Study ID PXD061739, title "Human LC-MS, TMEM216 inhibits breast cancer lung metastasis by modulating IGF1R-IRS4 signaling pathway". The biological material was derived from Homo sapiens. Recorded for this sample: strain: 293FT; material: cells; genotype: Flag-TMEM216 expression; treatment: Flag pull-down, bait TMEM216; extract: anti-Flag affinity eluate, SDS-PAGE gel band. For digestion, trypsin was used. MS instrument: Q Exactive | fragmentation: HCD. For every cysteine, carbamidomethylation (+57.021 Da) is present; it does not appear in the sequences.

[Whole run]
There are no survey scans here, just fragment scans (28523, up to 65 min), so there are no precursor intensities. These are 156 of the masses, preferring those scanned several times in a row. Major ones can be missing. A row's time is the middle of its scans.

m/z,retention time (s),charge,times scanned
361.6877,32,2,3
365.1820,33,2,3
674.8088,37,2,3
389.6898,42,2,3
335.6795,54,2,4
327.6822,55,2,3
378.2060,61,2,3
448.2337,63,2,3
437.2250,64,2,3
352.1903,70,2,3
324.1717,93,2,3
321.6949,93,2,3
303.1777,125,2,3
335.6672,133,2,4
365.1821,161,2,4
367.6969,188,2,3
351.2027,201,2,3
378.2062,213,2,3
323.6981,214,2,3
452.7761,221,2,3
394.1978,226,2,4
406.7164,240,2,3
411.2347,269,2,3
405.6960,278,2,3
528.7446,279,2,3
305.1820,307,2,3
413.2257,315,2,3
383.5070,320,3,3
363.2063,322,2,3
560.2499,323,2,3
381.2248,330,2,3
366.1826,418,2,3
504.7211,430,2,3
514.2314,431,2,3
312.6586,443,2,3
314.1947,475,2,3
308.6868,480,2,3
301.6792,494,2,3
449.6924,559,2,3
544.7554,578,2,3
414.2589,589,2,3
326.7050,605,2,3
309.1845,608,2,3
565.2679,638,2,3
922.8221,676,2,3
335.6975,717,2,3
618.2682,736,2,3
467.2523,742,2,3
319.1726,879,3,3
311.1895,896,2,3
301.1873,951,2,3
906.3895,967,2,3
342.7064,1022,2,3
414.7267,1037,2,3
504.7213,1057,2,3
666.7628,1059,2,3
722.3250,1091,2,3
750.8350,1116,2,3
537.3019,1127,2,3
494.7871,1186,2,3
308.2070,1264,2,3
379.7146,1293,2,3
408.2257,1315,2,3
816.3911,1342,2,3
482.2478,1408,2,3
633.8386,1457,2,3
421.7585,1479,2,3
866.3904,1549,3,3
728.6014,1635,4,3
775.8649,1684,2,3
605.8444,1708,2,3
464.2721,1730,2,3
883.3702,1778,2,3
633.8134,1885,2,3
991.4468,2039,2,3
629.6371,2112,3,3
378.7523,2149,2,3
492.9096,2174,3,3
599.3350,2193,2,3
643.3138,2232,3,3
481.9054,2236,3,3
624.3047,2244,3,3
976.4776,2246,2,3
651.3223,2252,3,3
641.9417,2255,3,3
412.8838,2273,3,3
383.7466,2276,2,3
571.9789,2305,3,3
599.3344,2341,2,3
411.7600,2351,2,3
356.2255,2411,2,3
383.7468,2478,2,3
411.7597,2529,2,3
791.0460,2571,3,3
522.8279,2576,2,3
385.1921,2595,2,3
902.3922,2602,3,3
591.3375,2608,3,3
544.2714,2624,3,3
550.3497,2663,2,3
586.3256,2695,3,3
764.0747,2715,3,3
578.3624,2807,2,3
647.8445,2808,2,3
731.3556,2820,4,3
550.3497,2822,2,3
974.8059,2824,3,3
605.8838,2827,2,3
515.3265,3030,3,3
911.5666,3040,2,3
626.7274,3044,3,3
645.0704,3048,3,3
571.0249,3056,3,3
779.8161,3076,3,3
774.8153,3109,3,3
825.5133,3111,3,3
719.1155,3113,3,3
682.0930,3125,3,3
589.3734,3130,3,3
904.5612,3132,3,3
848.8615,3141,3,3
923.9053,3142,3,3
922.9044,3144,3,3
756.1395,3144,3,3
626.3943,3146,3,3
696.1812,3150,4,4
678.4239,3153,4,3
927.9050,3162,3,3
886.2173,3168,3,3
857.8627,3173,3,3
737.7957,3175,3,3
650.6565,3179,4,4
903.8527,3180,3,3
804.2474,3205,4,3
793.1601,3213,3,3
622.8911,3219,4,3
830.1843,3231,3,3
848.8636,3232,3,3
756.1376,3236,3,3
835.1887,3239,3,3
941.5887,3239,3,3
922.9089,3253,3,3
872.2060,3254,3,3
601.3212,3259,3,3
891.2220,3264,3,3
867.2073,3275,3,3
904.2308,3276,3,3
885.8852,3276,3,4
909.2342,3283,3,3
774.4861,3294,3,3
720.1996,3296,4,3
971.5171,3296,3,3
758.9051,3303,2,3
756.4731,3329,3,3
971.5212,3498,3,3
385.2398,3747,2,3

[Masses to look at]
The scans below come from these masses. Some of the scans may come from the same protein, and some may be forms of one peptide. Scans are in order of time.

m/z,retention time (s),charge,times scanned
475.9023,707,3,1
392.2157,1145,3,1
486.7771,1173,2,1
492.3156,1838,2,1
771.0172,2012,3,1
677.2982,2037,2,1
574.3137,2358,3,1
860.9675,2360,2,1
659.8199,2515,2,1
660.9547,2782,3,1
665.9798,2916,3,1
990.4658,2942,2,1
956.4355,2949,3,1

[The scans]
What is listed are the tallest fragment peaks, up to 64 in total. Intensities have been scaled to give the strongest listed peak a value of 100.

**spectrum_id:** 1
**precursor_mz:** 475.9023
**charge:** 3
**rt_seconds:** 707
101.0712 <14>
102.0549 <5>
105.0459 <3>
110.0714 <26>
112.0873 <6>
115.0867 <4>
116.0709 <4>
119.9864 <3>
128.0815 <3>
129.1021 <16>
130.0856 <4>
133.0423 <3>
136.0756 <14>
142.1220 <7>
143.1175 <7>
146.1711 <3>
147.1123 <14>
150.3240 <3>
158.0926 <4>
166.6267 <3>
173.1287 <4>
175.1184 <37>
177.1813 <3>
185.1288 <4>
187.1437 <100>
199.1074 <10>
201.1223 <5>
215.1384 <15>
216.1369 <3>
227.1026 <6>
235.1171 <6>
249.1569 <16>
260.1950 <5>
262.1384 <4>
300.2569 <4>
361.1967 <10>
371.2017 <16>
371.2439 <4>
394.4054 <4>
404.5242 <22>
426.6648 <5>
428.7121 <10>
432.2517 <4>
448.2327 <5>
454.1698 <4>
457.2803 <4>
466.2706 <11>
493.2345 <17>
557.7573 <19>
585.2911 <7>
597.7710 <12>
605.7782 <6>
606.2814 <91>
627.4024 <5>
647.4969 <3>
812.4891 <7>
Assignments: 175.1184 = y_1 | 448.2327 = y_3 | 585.2911 = y_4 | 371.2017 = y_5^2 | 428.7121 = y_6^2 | 493.2345 = y_7^2 | 557.7573 = y_8^2 | 606.2814 = y_9^2 | 404.5242 = y_9^3 | 215.1384 = b_2 | 158.0926 = y_1-NH3 | 597.7710 = y_9-NH3^2 | 187.1437 = a_2 | 199.1074 = internal PE-CO | 227.1026 = internal PE | 102.0549 = imm(E) | 110.0714 = imm(H) | 112.0873 = imm(R-NH3) | 133.0423 = imm(C(cam))
Putative IDs: {"TIPEEDRHCIR": 0.99}
Protein: Importin-7 (IPO7, O95373)

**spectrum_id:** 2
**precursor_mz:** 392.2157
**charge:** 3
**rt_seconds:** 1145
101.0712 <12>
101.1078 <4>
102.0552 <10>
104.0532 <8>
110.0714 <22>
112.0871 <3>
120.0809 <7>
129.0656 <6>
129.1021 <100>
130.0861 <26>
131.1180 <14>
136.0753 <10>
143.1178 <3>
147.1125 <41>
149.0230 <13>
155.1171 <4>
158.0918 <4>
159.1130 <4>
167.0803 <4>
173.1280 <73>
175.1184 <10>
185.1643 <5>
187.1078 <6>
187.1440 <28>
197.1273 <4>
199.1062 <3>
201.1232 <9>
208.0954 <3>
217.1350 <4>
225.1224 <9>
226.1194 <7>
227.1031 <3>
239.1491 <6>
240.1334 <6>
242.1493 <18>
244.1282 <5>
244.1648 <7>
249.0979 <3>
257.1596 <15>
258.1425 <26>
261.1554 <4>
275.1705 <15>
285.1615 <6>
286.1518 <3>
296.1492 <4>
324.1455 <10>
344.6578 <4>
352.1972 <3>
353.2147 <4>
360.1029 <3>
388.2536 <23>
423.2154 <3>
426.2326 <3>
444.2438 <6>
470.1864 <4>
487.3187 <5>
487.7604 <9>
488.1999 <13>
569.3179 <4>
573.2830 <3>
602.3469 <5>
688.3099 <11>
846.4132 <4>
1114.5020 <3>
Assignments: 147.1125 = y_1 | 275.1705 = y_2 | 388.2536 = y_3 | 487.3187 = y_4 | 244.1648 = y_4^2 | 602.3469 = y_5 | 846.4132 = y_7 | 487.7604 = y_8^2 | 201.1232 = b_2 | 444.2438 = b_4 | 573.2830 = b_5 | 688.3099 = b_6 | 344.6578 = b_6^2 | 129.1021 = y_1-H2O | 130.0861 = y_1-NH3 | 257.1596 = y_2-H2O | 258.1425 = y_2-NH3 | 426.2326 = b_4-H2O | 173.1280 = a_2 | 360.1029 = internal DED | 488.1999 = internal KDED | 101.0712 = imm(Q) | 101.1078 = imm(K) | 102.0552 = imm(E)
Putative IDs: {"SLKDEDVLQK": 0.99}
Protein: Very-long-chain enoyl-CoA reductase (TECR, Q9NZ01)

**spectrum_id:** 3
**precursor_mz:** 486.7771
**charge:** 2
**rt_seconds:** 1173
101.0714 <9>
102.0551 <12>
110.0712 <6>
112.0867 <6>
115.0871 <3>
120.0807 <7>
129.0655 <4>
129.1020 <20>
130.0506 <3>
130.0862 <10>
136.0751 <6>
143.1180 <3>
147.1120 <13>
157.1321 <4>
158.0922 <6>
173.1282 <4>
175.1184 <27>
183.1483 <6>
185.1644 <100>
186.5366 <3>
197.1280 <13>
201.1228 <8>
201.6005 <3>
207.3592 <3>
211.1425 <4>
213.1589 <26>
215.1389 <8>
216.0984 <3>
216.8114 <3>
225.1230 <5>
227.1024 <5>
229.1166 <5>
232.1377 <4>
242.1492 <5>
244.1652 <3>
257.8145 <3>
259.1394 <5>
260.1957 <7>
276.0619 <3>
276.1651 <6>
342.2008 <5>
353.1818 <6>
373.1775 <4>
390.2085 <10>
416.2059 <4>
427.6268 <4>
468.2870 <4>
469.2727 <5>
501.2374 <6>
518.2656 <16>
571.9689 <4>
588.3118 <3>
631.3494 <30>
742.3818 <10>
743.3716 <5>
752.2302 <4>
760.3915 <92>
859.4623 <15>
Assignments: 175.1184 = y_1 | 276.1651 = y_2 | 390.2085 = y_3 | 518.2656 = y_4 | 631.3494 = y_5 | 760.3915 = y_6 | 859.4623 = y_7 | 213.1589 = b_2 | 342.2008 = b_3 | 158.0922 = y_1-NH3 | 259.1394 = y_2-NH3 | 373.1775 = y_3-NH3 | 501.2374 = y_4-NH3 | 742.3818 = y_6-H2O | 743.3716 = y_6-NH3 | 185.1644 = a_2 | 201.1228 = internal VE-CO | 216.0984 = internal NT | 229.1166 = internal VE | 242.1492 = internal LQ | 101.0714 = imm(Q) | 102.0551 = imm(E) | 112.0867 = imm(R-NH3)
Putative IDs: {"LVELQNTR": 0.99}
Protein: Threonine--tRNA ligase, mitochondrial (TARS2, Q9BW92)

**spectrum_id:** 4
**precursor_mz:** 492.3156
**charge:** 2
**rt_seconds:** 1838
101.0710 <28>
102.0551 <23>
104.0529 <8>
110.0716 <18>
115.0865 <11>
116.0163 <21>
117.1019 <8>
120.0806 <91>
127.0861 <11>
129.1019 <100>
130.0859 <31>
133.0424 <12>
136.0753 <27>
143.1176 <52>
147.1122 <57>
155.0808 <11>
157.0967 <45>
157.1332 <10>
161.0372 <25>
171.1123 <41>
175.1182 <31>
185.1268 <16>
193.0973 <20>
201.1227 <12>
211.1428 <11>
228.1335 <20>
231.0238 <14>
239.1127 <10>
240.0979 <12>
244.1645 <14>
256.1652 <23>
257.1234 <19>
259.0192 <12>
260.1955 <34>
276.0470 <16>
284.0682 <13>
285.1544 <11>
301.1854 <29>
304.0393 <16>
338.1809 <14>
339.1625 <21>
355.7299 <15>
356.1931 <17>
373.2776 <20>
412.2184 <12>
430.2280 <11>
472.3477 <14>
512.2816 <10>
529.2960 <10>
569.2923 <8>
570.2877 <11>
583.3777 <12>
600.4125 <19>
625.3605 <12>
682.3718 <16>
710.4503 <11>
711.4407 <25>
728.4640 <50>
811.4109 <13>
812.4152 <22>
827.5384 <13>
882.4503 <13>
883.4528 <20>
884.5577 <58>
Assignments: 147.1122 = y_1 | 260.1955 = y_2 | 373.2776 = y_3 | 472.3477 = y_4 | 600.4125 = y_5 | 728.4640 = y_6 | 827.5384 = y_7 | 884.5577 = y_8 | 157.0967 = b_2 | 256.1652 = b_3 | 512.2816 = b_5 | 130.0859 = y_1-NH3 | 583.3777 = y_5-NH3 | 711.4407 = y_6-NH3 | 129.1019 = a_2 | 285.1544 = internal GVQ | 356.1931 = internal VQQ | 101.0710 = imm(Q)
Putative IDs: {"VGVQQVLLK": 0.99}
Protein: Importin-7 (IPO7, O95373)

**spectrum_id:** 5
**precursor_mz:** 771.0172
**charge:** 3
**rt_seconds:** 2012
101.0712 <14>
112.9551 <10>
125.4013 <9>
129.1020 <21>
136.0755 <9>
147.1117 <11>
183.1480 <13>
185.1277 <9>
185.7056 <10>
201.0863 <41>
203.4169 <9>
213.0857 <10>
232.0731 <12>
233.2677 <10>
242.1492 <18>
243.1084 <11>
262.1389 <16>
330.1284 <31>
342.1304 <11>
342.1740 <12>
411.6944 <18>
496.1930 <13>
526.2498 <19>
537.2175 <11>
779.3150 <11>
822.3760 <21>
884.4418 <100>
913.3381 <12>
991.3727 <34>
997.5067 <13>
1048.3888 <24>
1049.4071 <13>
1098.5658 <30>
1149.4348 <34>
Assignments: 147.1117 = y_1 | 262.1389 = y_2 | 779.3150 = y_7 | 991.3727 = y_9 | 496.1930 = y_9^2 | 1048.3888 = y_10 | 1149.4348 = y_11 | 185.1277 = b_2 | 822.3760 = b_7 | 129.1020 = y_1-H2O | 342.1740 = internal NQV | 101.0712 = imm(Q)
Putative IDs: {"LAM[Oxidation]TFNQVIQTGPDEEGSDDK": 0.90}
Protein: Importin-7 (IPO7, O95373)

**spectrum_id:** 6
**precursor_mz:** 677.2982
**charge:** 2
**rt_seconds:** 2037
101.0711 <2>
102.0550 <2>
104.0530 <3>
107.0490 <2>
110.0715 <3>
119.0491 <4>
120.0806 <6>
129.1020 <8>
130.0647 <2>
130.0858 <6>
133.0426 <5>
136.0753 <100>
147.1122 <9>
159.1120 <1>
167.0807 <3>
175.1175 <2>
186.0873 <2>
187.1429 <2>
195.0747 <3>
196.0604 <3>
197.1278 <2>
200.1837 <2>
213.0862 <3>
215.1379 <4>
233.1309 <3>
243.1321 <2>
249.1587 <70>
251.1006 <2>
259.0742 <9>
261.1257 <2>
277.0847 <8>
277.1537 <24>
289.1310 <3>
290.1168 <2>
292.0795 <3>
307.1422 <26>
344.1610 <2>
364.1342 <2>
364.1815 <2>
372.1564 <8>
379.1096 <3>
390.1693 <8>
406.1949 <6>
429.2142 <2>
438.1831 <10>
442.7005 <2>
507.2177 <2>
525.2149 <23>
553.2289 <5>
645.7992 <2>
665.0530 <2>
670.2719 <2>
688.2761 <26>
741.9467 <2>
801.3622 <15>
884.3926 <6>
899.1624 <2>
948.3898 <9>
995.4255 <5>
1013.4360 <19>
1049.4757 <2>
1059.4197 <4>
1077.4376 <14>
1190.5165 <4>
Assignments: 147.1122 = y_1 | 307.1422 = y_2 | 438.1831 = y_3 | 525.2149 = y_4 | 688.2761 = y_5 | 801.3622 = y_6 | 948.3898 = y_7 | 1077.4376 = y_8 | 1190.5165 = y_9 | 277.1537 = b_2 | 406.1949 = b_3 | 553.2289 = b_4 | 129.1020 = y_1-H2O | 130.0858 = y_1-NH3 | 289.1310 = y_2-H2O | 290.1168 = y_2-NH3 | 670.2719 = y_5-H2O | 884.3926 = y_7-CH4SO | 1013.4360 = y_8-CH4SO | 1059.4197 = y_8-H2O | 249.1587 = a_2 | 215.1379 = internal LE-CO | 233.1309 = internal M[Oxidation]I-CO | 243.1321 = internal LE | 251.1006 = internal YS | 259.0742 = internal EM[Oxidation]-H2O | 261.1257 = internal M[Oxidation]I | 277.0847 = internal EM[Oxidation] | 292.0795 = internal MC | 372.1564 = internal LEM[Oxidation]-H2O | 379.1096 = internal SMC | 390.1693 = internal LEM[Oxidation] | 102.0550 = imm(E) | 104.0530 = imm(M) | 133.0426 = imm(C(cam)) | 136.0753 = imm(Y)
Putative IDs: {"YLEM[Oxidation]IYSMCK": 0.99}
Protein: Importin-7 (IPO7, O95373)

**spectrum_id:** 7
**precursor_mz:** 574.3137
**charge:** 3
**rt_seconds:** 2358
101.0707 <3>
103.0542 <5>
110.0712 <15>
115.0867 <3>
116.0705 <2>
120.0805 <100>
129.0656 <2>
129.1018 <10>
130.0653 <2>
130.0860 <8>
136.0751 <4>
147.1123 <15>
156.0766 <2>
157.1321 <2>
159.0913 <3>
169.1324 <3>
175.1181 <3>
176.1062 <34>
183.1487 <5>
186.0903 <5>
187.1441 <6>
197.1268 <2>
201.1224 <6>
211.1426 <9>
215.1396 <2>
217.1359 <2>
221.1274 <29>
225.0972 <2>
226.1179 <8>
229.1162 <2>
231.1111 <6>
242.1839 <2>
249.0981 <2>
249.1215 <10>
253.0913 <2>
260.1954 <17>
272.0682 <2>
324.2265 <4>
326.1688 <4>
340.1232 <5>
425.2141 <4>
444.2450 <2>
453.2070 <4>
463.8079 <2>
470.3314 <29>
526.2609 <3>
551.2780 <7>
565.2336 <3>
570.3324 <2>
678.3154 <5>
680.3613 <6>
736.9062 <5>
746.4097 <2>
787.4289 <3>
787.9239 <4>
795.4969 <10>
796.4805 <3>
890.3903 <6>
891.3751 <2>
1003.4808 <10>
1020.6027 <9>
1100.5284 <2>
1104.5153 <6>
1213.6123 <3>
Assignments: 147.1123 = y_1 | 260.1954 = y_2 | 187.1441 = y_3^2 | 470.3314 = y_4 | 795.4969 = y_7 | 1020.6027 = y_9 | 680.3613 = y_12^2 | 736.9062 = y_13^2 | 787.4289 = y_14^2 | 249.1215 = b_2 | 129.1018 = y_1-H2O | 130.0860 = y_1-NH3 | 242.1839 = y_2-H2O | 570.3324 = y_10-H2O^2 | 231.1111 = b_2-H2O | 221.1274 = a_2 | 183.1487 = internal PI-CO | 197.1268 = internal TI-H2O | 201.1224 = internal IS | 211.1426 = internal PI | 215.1396 = internal TI | 225.0972 = internal DH-CO | 226.1179 = internal PQ | 229.1162 = internal ID | 253.0913 = internal DH | 324.2265 = internal PLL | 326.1688 = internal PID | 340.1232 = internal SDH | 453.2070 = internal ISDH | 551.2780 = internal PQPID | 101.0707 = imm(Q) | 110.0712 = imm(H) | 120.0805 = imm(F) | 787.9239 = y_14^2+i
Putative IDs: {"FTISDHPQPIDPLLK": 0.99}
Protein: Cullin-associated NEDD8-dissociated protein 1 (CAND1, Q86VP6)

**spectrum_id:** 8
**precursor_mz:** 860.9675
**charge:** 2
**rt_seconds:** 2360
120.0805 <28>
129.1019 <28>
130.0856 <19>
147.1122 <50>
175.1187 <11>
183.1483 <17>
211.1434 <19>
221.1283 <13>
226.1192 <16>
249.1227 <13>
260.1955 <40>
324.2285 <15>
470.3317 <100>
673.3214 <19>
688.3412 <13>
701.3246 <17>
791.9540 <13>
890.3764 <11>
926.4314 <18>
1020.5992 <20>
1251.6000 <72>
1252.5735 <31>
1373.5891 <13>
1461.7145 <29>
The same neutral mass as scan 7, at another charge and at about the same time. Recurring here: scan 7's b_2, y_1, y_2, y_4 and y_9.
Assignments: 147.1122 = y_1 | 260.1955 = y_2 | 470.3317 = y_4 | 1020.5992 = y_9 | 249.1227 = b_2 | 701.3246 = b_6 | 926.4314 = b_8 | 1251.6000 = b_11 | 129.1019 = y_1-H2O | 130.0856 = y_1-NH3 | 221.1283 = a_2 | 183.1483 = internal PI-CO | 211.1434 = internal PI | 226.1192 = internal PQ | 324.2285 = internal PLL | 120.0805 = imm(F)
Putative IDs: {"FTISDHPQPIDPLLK": 0.90}
Protein: Cullin-associated NEDD8-dissociated protein 1 (CAND1, Q86VP6)

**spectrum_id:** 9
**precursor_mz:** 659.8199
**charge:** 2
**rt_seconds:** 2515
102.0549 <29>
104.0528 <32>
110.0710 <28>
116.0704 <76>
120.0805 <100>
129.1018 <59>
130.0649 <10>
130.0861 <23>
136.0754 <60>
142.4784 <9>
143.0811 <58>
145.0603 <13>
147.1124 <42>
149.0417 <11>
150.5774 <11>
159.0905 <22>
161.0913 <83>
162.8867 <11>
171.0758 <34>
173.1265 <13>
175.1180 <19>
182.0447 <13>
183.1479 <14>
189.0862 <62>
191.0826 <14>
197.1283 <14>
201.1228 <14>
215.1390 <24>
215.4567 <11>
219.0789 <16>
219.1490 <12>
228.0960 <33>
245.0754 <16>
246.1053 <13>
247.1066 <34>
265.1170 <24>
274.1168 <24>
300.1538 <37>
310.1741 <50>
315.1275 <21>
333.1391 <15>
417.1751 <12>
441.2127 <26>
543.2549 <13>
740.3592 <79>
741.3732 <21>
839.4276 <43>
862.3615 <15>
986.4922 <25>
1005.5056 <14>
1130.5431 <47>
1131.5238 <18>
Assignments: 147.1124 = y_1 | 310.1741 = y_2 | 441.2127 = y_3 | 740.3592 = y_6 | 839.4276 = y_7 | 986.4922 = y_8 | 1130.5431 = y_10 | 189.0862 = b_2 | 246.1053 = b_3 | 333.1391 = b_4 | 129.1018 = y_1-H2O | 130.0861 = y_1-NH3 | 171.0758 = b_2-H2O | 228.0960 = b_3-H2O | 315.1275 = b_4-H2O | 161.0913 = a_2 | 145.0603 = internal GS | 300.1538 = internal GEL | 102.0549 = imm(E) | 104.0528 = imm(M) | 120.0805 = imm(F) | 136.0754 = imm(Y)
Putative IDs: {"STGSFVGELMYK": 0.99}
Protein: Electrogenic aspartate/glutamate antiporter SLC25A13, mitochondrial (SLC25A13, Q9UJS0)

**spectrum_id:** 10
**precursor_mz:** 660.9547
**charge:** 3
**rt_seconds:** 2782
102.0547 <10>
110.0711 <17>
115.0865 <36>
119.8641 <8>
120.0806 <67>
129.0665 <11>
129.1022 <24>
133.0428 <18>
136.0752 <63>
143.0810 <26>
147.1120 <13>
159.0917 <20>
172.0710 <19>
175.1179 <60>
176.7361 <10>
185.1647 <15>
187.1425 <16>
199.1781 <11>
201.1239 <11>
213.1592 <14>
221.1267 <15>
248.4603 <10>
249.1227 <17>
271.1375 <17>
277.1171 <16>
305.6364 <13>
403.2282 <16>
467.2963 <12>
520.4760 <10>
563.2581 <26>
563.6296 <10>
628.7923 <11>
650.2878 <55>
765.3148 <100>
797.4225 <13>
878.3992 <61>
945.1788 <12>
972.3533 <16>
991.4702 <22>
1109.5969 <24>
Assignments: 175.1179 = y_1 | 403.2282 = y_3 | 563.2581 = y_4 | 650.2878 = y_5 | 765.3148 = y_6 | 878.3992 = y_7 | 143.0810 = b_2 | 972.3533 = b_8-H2O | 115.0865 = a_2 | 249.1227 = internal FE-CO | 277.1171 = internal FE | 102.0547 = imm(E) | 120.0806 = imm(F) | 133.0428 = imm(C(cam)) | 136.0752 = imm(Y)
Putative IDs: {"AAFECM[Oxidation]YTLLDSCLDR": 0.99}
Protein: Cullin-associated NEDD8-dissociated protein 1 (CAND1, Q86VP6)

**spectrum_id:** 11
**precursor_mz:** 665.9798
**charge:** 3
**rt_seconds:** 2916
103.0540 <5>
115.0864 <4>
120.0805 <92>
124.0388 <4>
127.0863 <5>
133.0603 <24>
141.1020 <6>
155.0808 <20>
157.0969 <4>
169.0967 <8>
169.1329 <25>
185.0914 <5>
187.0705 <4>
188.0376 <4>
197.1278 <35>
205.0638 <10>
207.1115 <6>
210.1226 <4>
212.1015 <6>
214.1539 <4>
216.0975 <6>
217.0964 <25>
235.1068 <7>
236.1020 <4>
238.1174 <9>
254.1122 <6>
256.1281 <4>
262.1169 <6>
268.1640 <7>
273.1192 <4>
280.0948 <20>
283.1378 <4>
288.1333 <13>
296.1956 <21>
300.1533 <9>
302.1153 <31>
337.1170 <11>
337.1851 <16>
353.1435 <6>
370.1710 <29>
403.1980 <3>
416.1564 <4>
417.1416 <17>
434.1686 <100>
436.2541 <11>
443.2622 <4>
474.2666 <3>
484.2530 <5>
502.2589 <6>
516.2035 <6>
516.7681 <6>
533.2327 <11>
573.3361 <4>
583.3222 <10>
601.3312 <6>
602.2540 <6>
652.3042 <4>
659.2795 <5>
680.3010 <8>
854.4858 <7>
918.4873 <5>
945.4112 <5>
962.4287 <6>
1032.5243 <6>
Assignments: 133.0603 = y_1 | 280.0948 = y_2 | 337.1170 = y_3 | 434.1686 = y_4 | 602.2540 = y_6 | 659.2795 = y_7 | 235.1068 = b_2 | 403.1980 = b_4 | 502.2589 = b_5 | 601.3312 = b_6 | 216.0975 = y_2-CH4SO | 273.1192 = y_3-CH4SO | 370.1710 = y_4-CH4SO | 416.1564 = y_4-H2O | 417.1416 = y_4-NH3 | 652.3042 = y_8-CH4SO | 217.0964 = b_2-H2O | 288.1333 = b_3-H2O | 484.2530 = b_5-H2O | 583.3222 = b_6-H2O | 207.1115 = a_2 | 474.2666 = a_5 | 573.3361 = a_6 | 127.0863 = internal GP-CO | 141.1020 = internal AP-CO | 155.0808 = internal GP | 157.0969 = internal PS-CO | 169.0967 = internal AP | 169.1329 = internal PV-CO | 185.0914 = internal PS | 197.1278 = internal PV | 205.0638 = internal GM[Oxidation] | 212.1015 = internal GGP | 238.1174 = internal SAP-H2O | 256.1281 = internal SAP | 262.1169 = internal FN | 268.1640 = internal APV | 283.1378 = internal GGPA | 296.1956 = internal PVV | 302.1153 = internal PGM[Oxidation] | 533.2327 = internal PSSFN | 680.3010 = internal PSSFNF | 120.0805 = imm(F)
Putative IDs: {"FSAPVVPSSFNFGGPAPGM[Oxidation]N": 0.99}
Protein: Importin-7 (IPO7, O95373)

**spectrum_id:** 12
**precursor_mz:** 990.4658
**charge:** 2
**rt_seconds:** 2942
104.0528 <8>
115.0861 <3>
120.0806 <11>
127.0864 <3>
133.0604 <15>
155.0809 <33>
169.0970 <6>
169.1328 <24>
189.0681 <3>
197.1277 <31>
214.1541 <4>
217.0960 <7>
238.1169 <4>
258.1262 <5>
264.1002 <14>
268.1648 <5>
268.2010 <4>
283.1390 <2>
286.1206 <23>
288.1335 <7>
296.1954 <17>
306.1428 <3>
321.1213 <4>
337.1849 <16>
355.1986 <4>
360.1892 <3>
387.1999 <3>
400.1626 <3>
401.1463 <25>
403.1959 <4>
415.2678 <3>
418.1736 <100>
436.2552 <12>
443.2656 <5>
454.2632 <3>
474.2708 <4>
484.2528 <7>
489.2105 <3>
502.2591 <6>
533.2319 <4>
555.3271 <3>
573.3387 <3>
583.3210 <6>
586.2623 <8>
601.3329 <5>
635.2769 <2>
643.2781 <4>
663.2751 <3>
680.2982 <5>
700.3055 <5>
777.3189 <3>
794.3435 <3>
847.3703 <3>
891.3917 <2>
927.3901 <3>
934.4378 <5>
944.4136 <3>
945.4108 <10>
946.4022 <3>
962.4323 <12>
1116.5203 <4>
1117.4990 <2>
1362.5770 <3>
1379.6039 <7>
Compared with scan 11, this peptide measures about 16.00 Da lighter. The peaks in common include scan 11's b_4, b_5, b_6 and y_1. Moved by the same mass: scan 11's y_2 to 264.1002, y_3 to 321.1213, y_4 to 418.1736, y_6 to 586.2623, y_7 to 643.2781.
Assignments: 133.0604 = y_1 | 264.1002 = y_2 | 321.1213 = y_3 | 418.1736 = y_4 | 489.2105 = y_5 | 586.2623 = y_6 | 643.2781 = y_7 | 700.3055 = y_8 | 847.3703 = y_9 | 1379.6039 = y_14 | 306.1428 = b_3 | 403.1959 = b_4 | 502.2591 = b_5 | 601.3329 = b_6 | 400.1626 = y_4-H2O | 401.1463 = y_4-NH3 | 1362.5770 = y_14-NH3 | 217.0960 = b_2-H2O | 288.1335 = b_3-H2O | 484.2528 = b_5-H2O | 583.3210 = b_6-H2O | 474.2708 = a_5 | 573.3387 = a_6 | 127.0864 = internal GP-CO | 155.0809 = internal GP | 169.0970 = internal AP | 169.1328 = internal PV-CO | 189.0681 = internal GM | 197.1277 = internal PV | 268.1648 = internal APV | 283.1390 = internal GGPA | 286.1206 = internal PGM | 296.1954 = internal PVV | 355.1986 = internal SAPV | 533.2319 = internal PSSFN | 680.2982 = internal PSSFNF | 104.0528 = imm(M) | 120.0806 = imm(F)
Putative IDs: {"FSAPVVPSSFNFGGPAPGMN": 0.99}
Protein: Importin-7 (IPO7, O95373)

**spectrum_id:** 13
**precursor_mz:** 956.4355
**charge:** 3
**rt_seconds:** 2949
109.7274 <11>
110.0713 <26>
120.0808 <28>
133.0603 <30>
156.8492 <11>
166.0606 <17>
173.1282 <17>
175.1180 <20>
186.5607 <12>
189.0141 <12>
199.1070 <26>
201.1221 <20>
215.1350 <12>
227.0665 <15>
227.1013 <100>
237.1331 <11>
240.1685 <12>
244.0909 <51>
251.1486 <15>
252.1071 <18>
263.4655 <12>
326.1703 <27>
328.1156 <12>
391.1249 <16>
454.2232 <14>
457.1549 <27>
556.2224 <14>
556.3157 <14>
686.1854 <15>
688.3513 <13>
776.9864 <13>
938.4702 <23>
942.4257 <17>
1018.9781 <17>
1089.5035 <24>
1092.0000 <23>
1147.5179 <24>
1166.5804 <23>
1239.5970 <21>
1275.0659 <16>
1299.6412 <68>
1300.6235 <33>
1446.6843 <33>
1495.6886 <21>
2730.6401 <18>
Assignments: 175.1180 = y_1 | 942.4257 = y_8 | 1089.5035 = y_9 | 1299.6412 = y_11 | 1446.6843 = y_12 | 244.0909 = b_2 | 391.1249 = b_3 | 227.0665 = b_2-NH3 | 110.0713 = imm(H) | 120.0808 = imm(F)
Putative IDs: {"DQM[Oxidation]EYM[Oxidation]LQNHVFPLFSSELGYMR": 0.90}
Protein: Importin-7 (IPO7, O95373)

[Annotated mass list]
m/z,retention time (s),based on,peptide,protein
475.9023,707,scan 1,TIPEEDRHCIR,IPO7
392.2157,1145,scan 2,SLKDEDVLQK,TECR
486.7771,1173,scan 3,LVELQNTR,TARS2
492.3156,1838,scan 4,VGVQQVLLK,IPO7
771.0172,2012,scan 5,LAM[Oxidation]TFNQVIQTGPDEEGSDDK,IPO7
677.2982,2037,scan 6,YLEM[Oxidation]IYSMCK,IPO7
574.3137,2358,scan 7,FTISDHPQPIDPLLK,CAND1
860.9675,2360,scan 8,FTISDHPQPIDPLLK,CAND1
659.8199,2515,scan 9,STGSFVGELMYK,SLC25A13
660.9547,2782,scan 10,AAFECM[Oxidation]YTLLDSCLDR,CAND1
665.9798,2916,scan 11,FSAPVVPSSFNFGGPAPGM[Oxidation]N,IPO7
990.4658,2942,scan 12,FSAPVVPSSFNFGGPAPGMN,IPO7
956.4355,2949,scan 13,DQM[Oxidation]EYM[Oxidation]LQNHVFPLFSSELGYMR,IPO7

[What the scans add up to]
- Scans 1, 4, 5, 6, 11, 12 and 13: 6 peptides of Importin-7 (IPO7, O95373). These scans cover residues 82-92, 298-306, 451-473, 584-604, 714-723 and 1019-1038 of its 1038 residues.
- Scans 7, 8 and 10: 2 peptides of Cullin-associated NEDD8-dissociated protein 1 (CAND1, Q86VP6). These scans cover residues 991-1005 and 1084-1099 of its 1230 residues.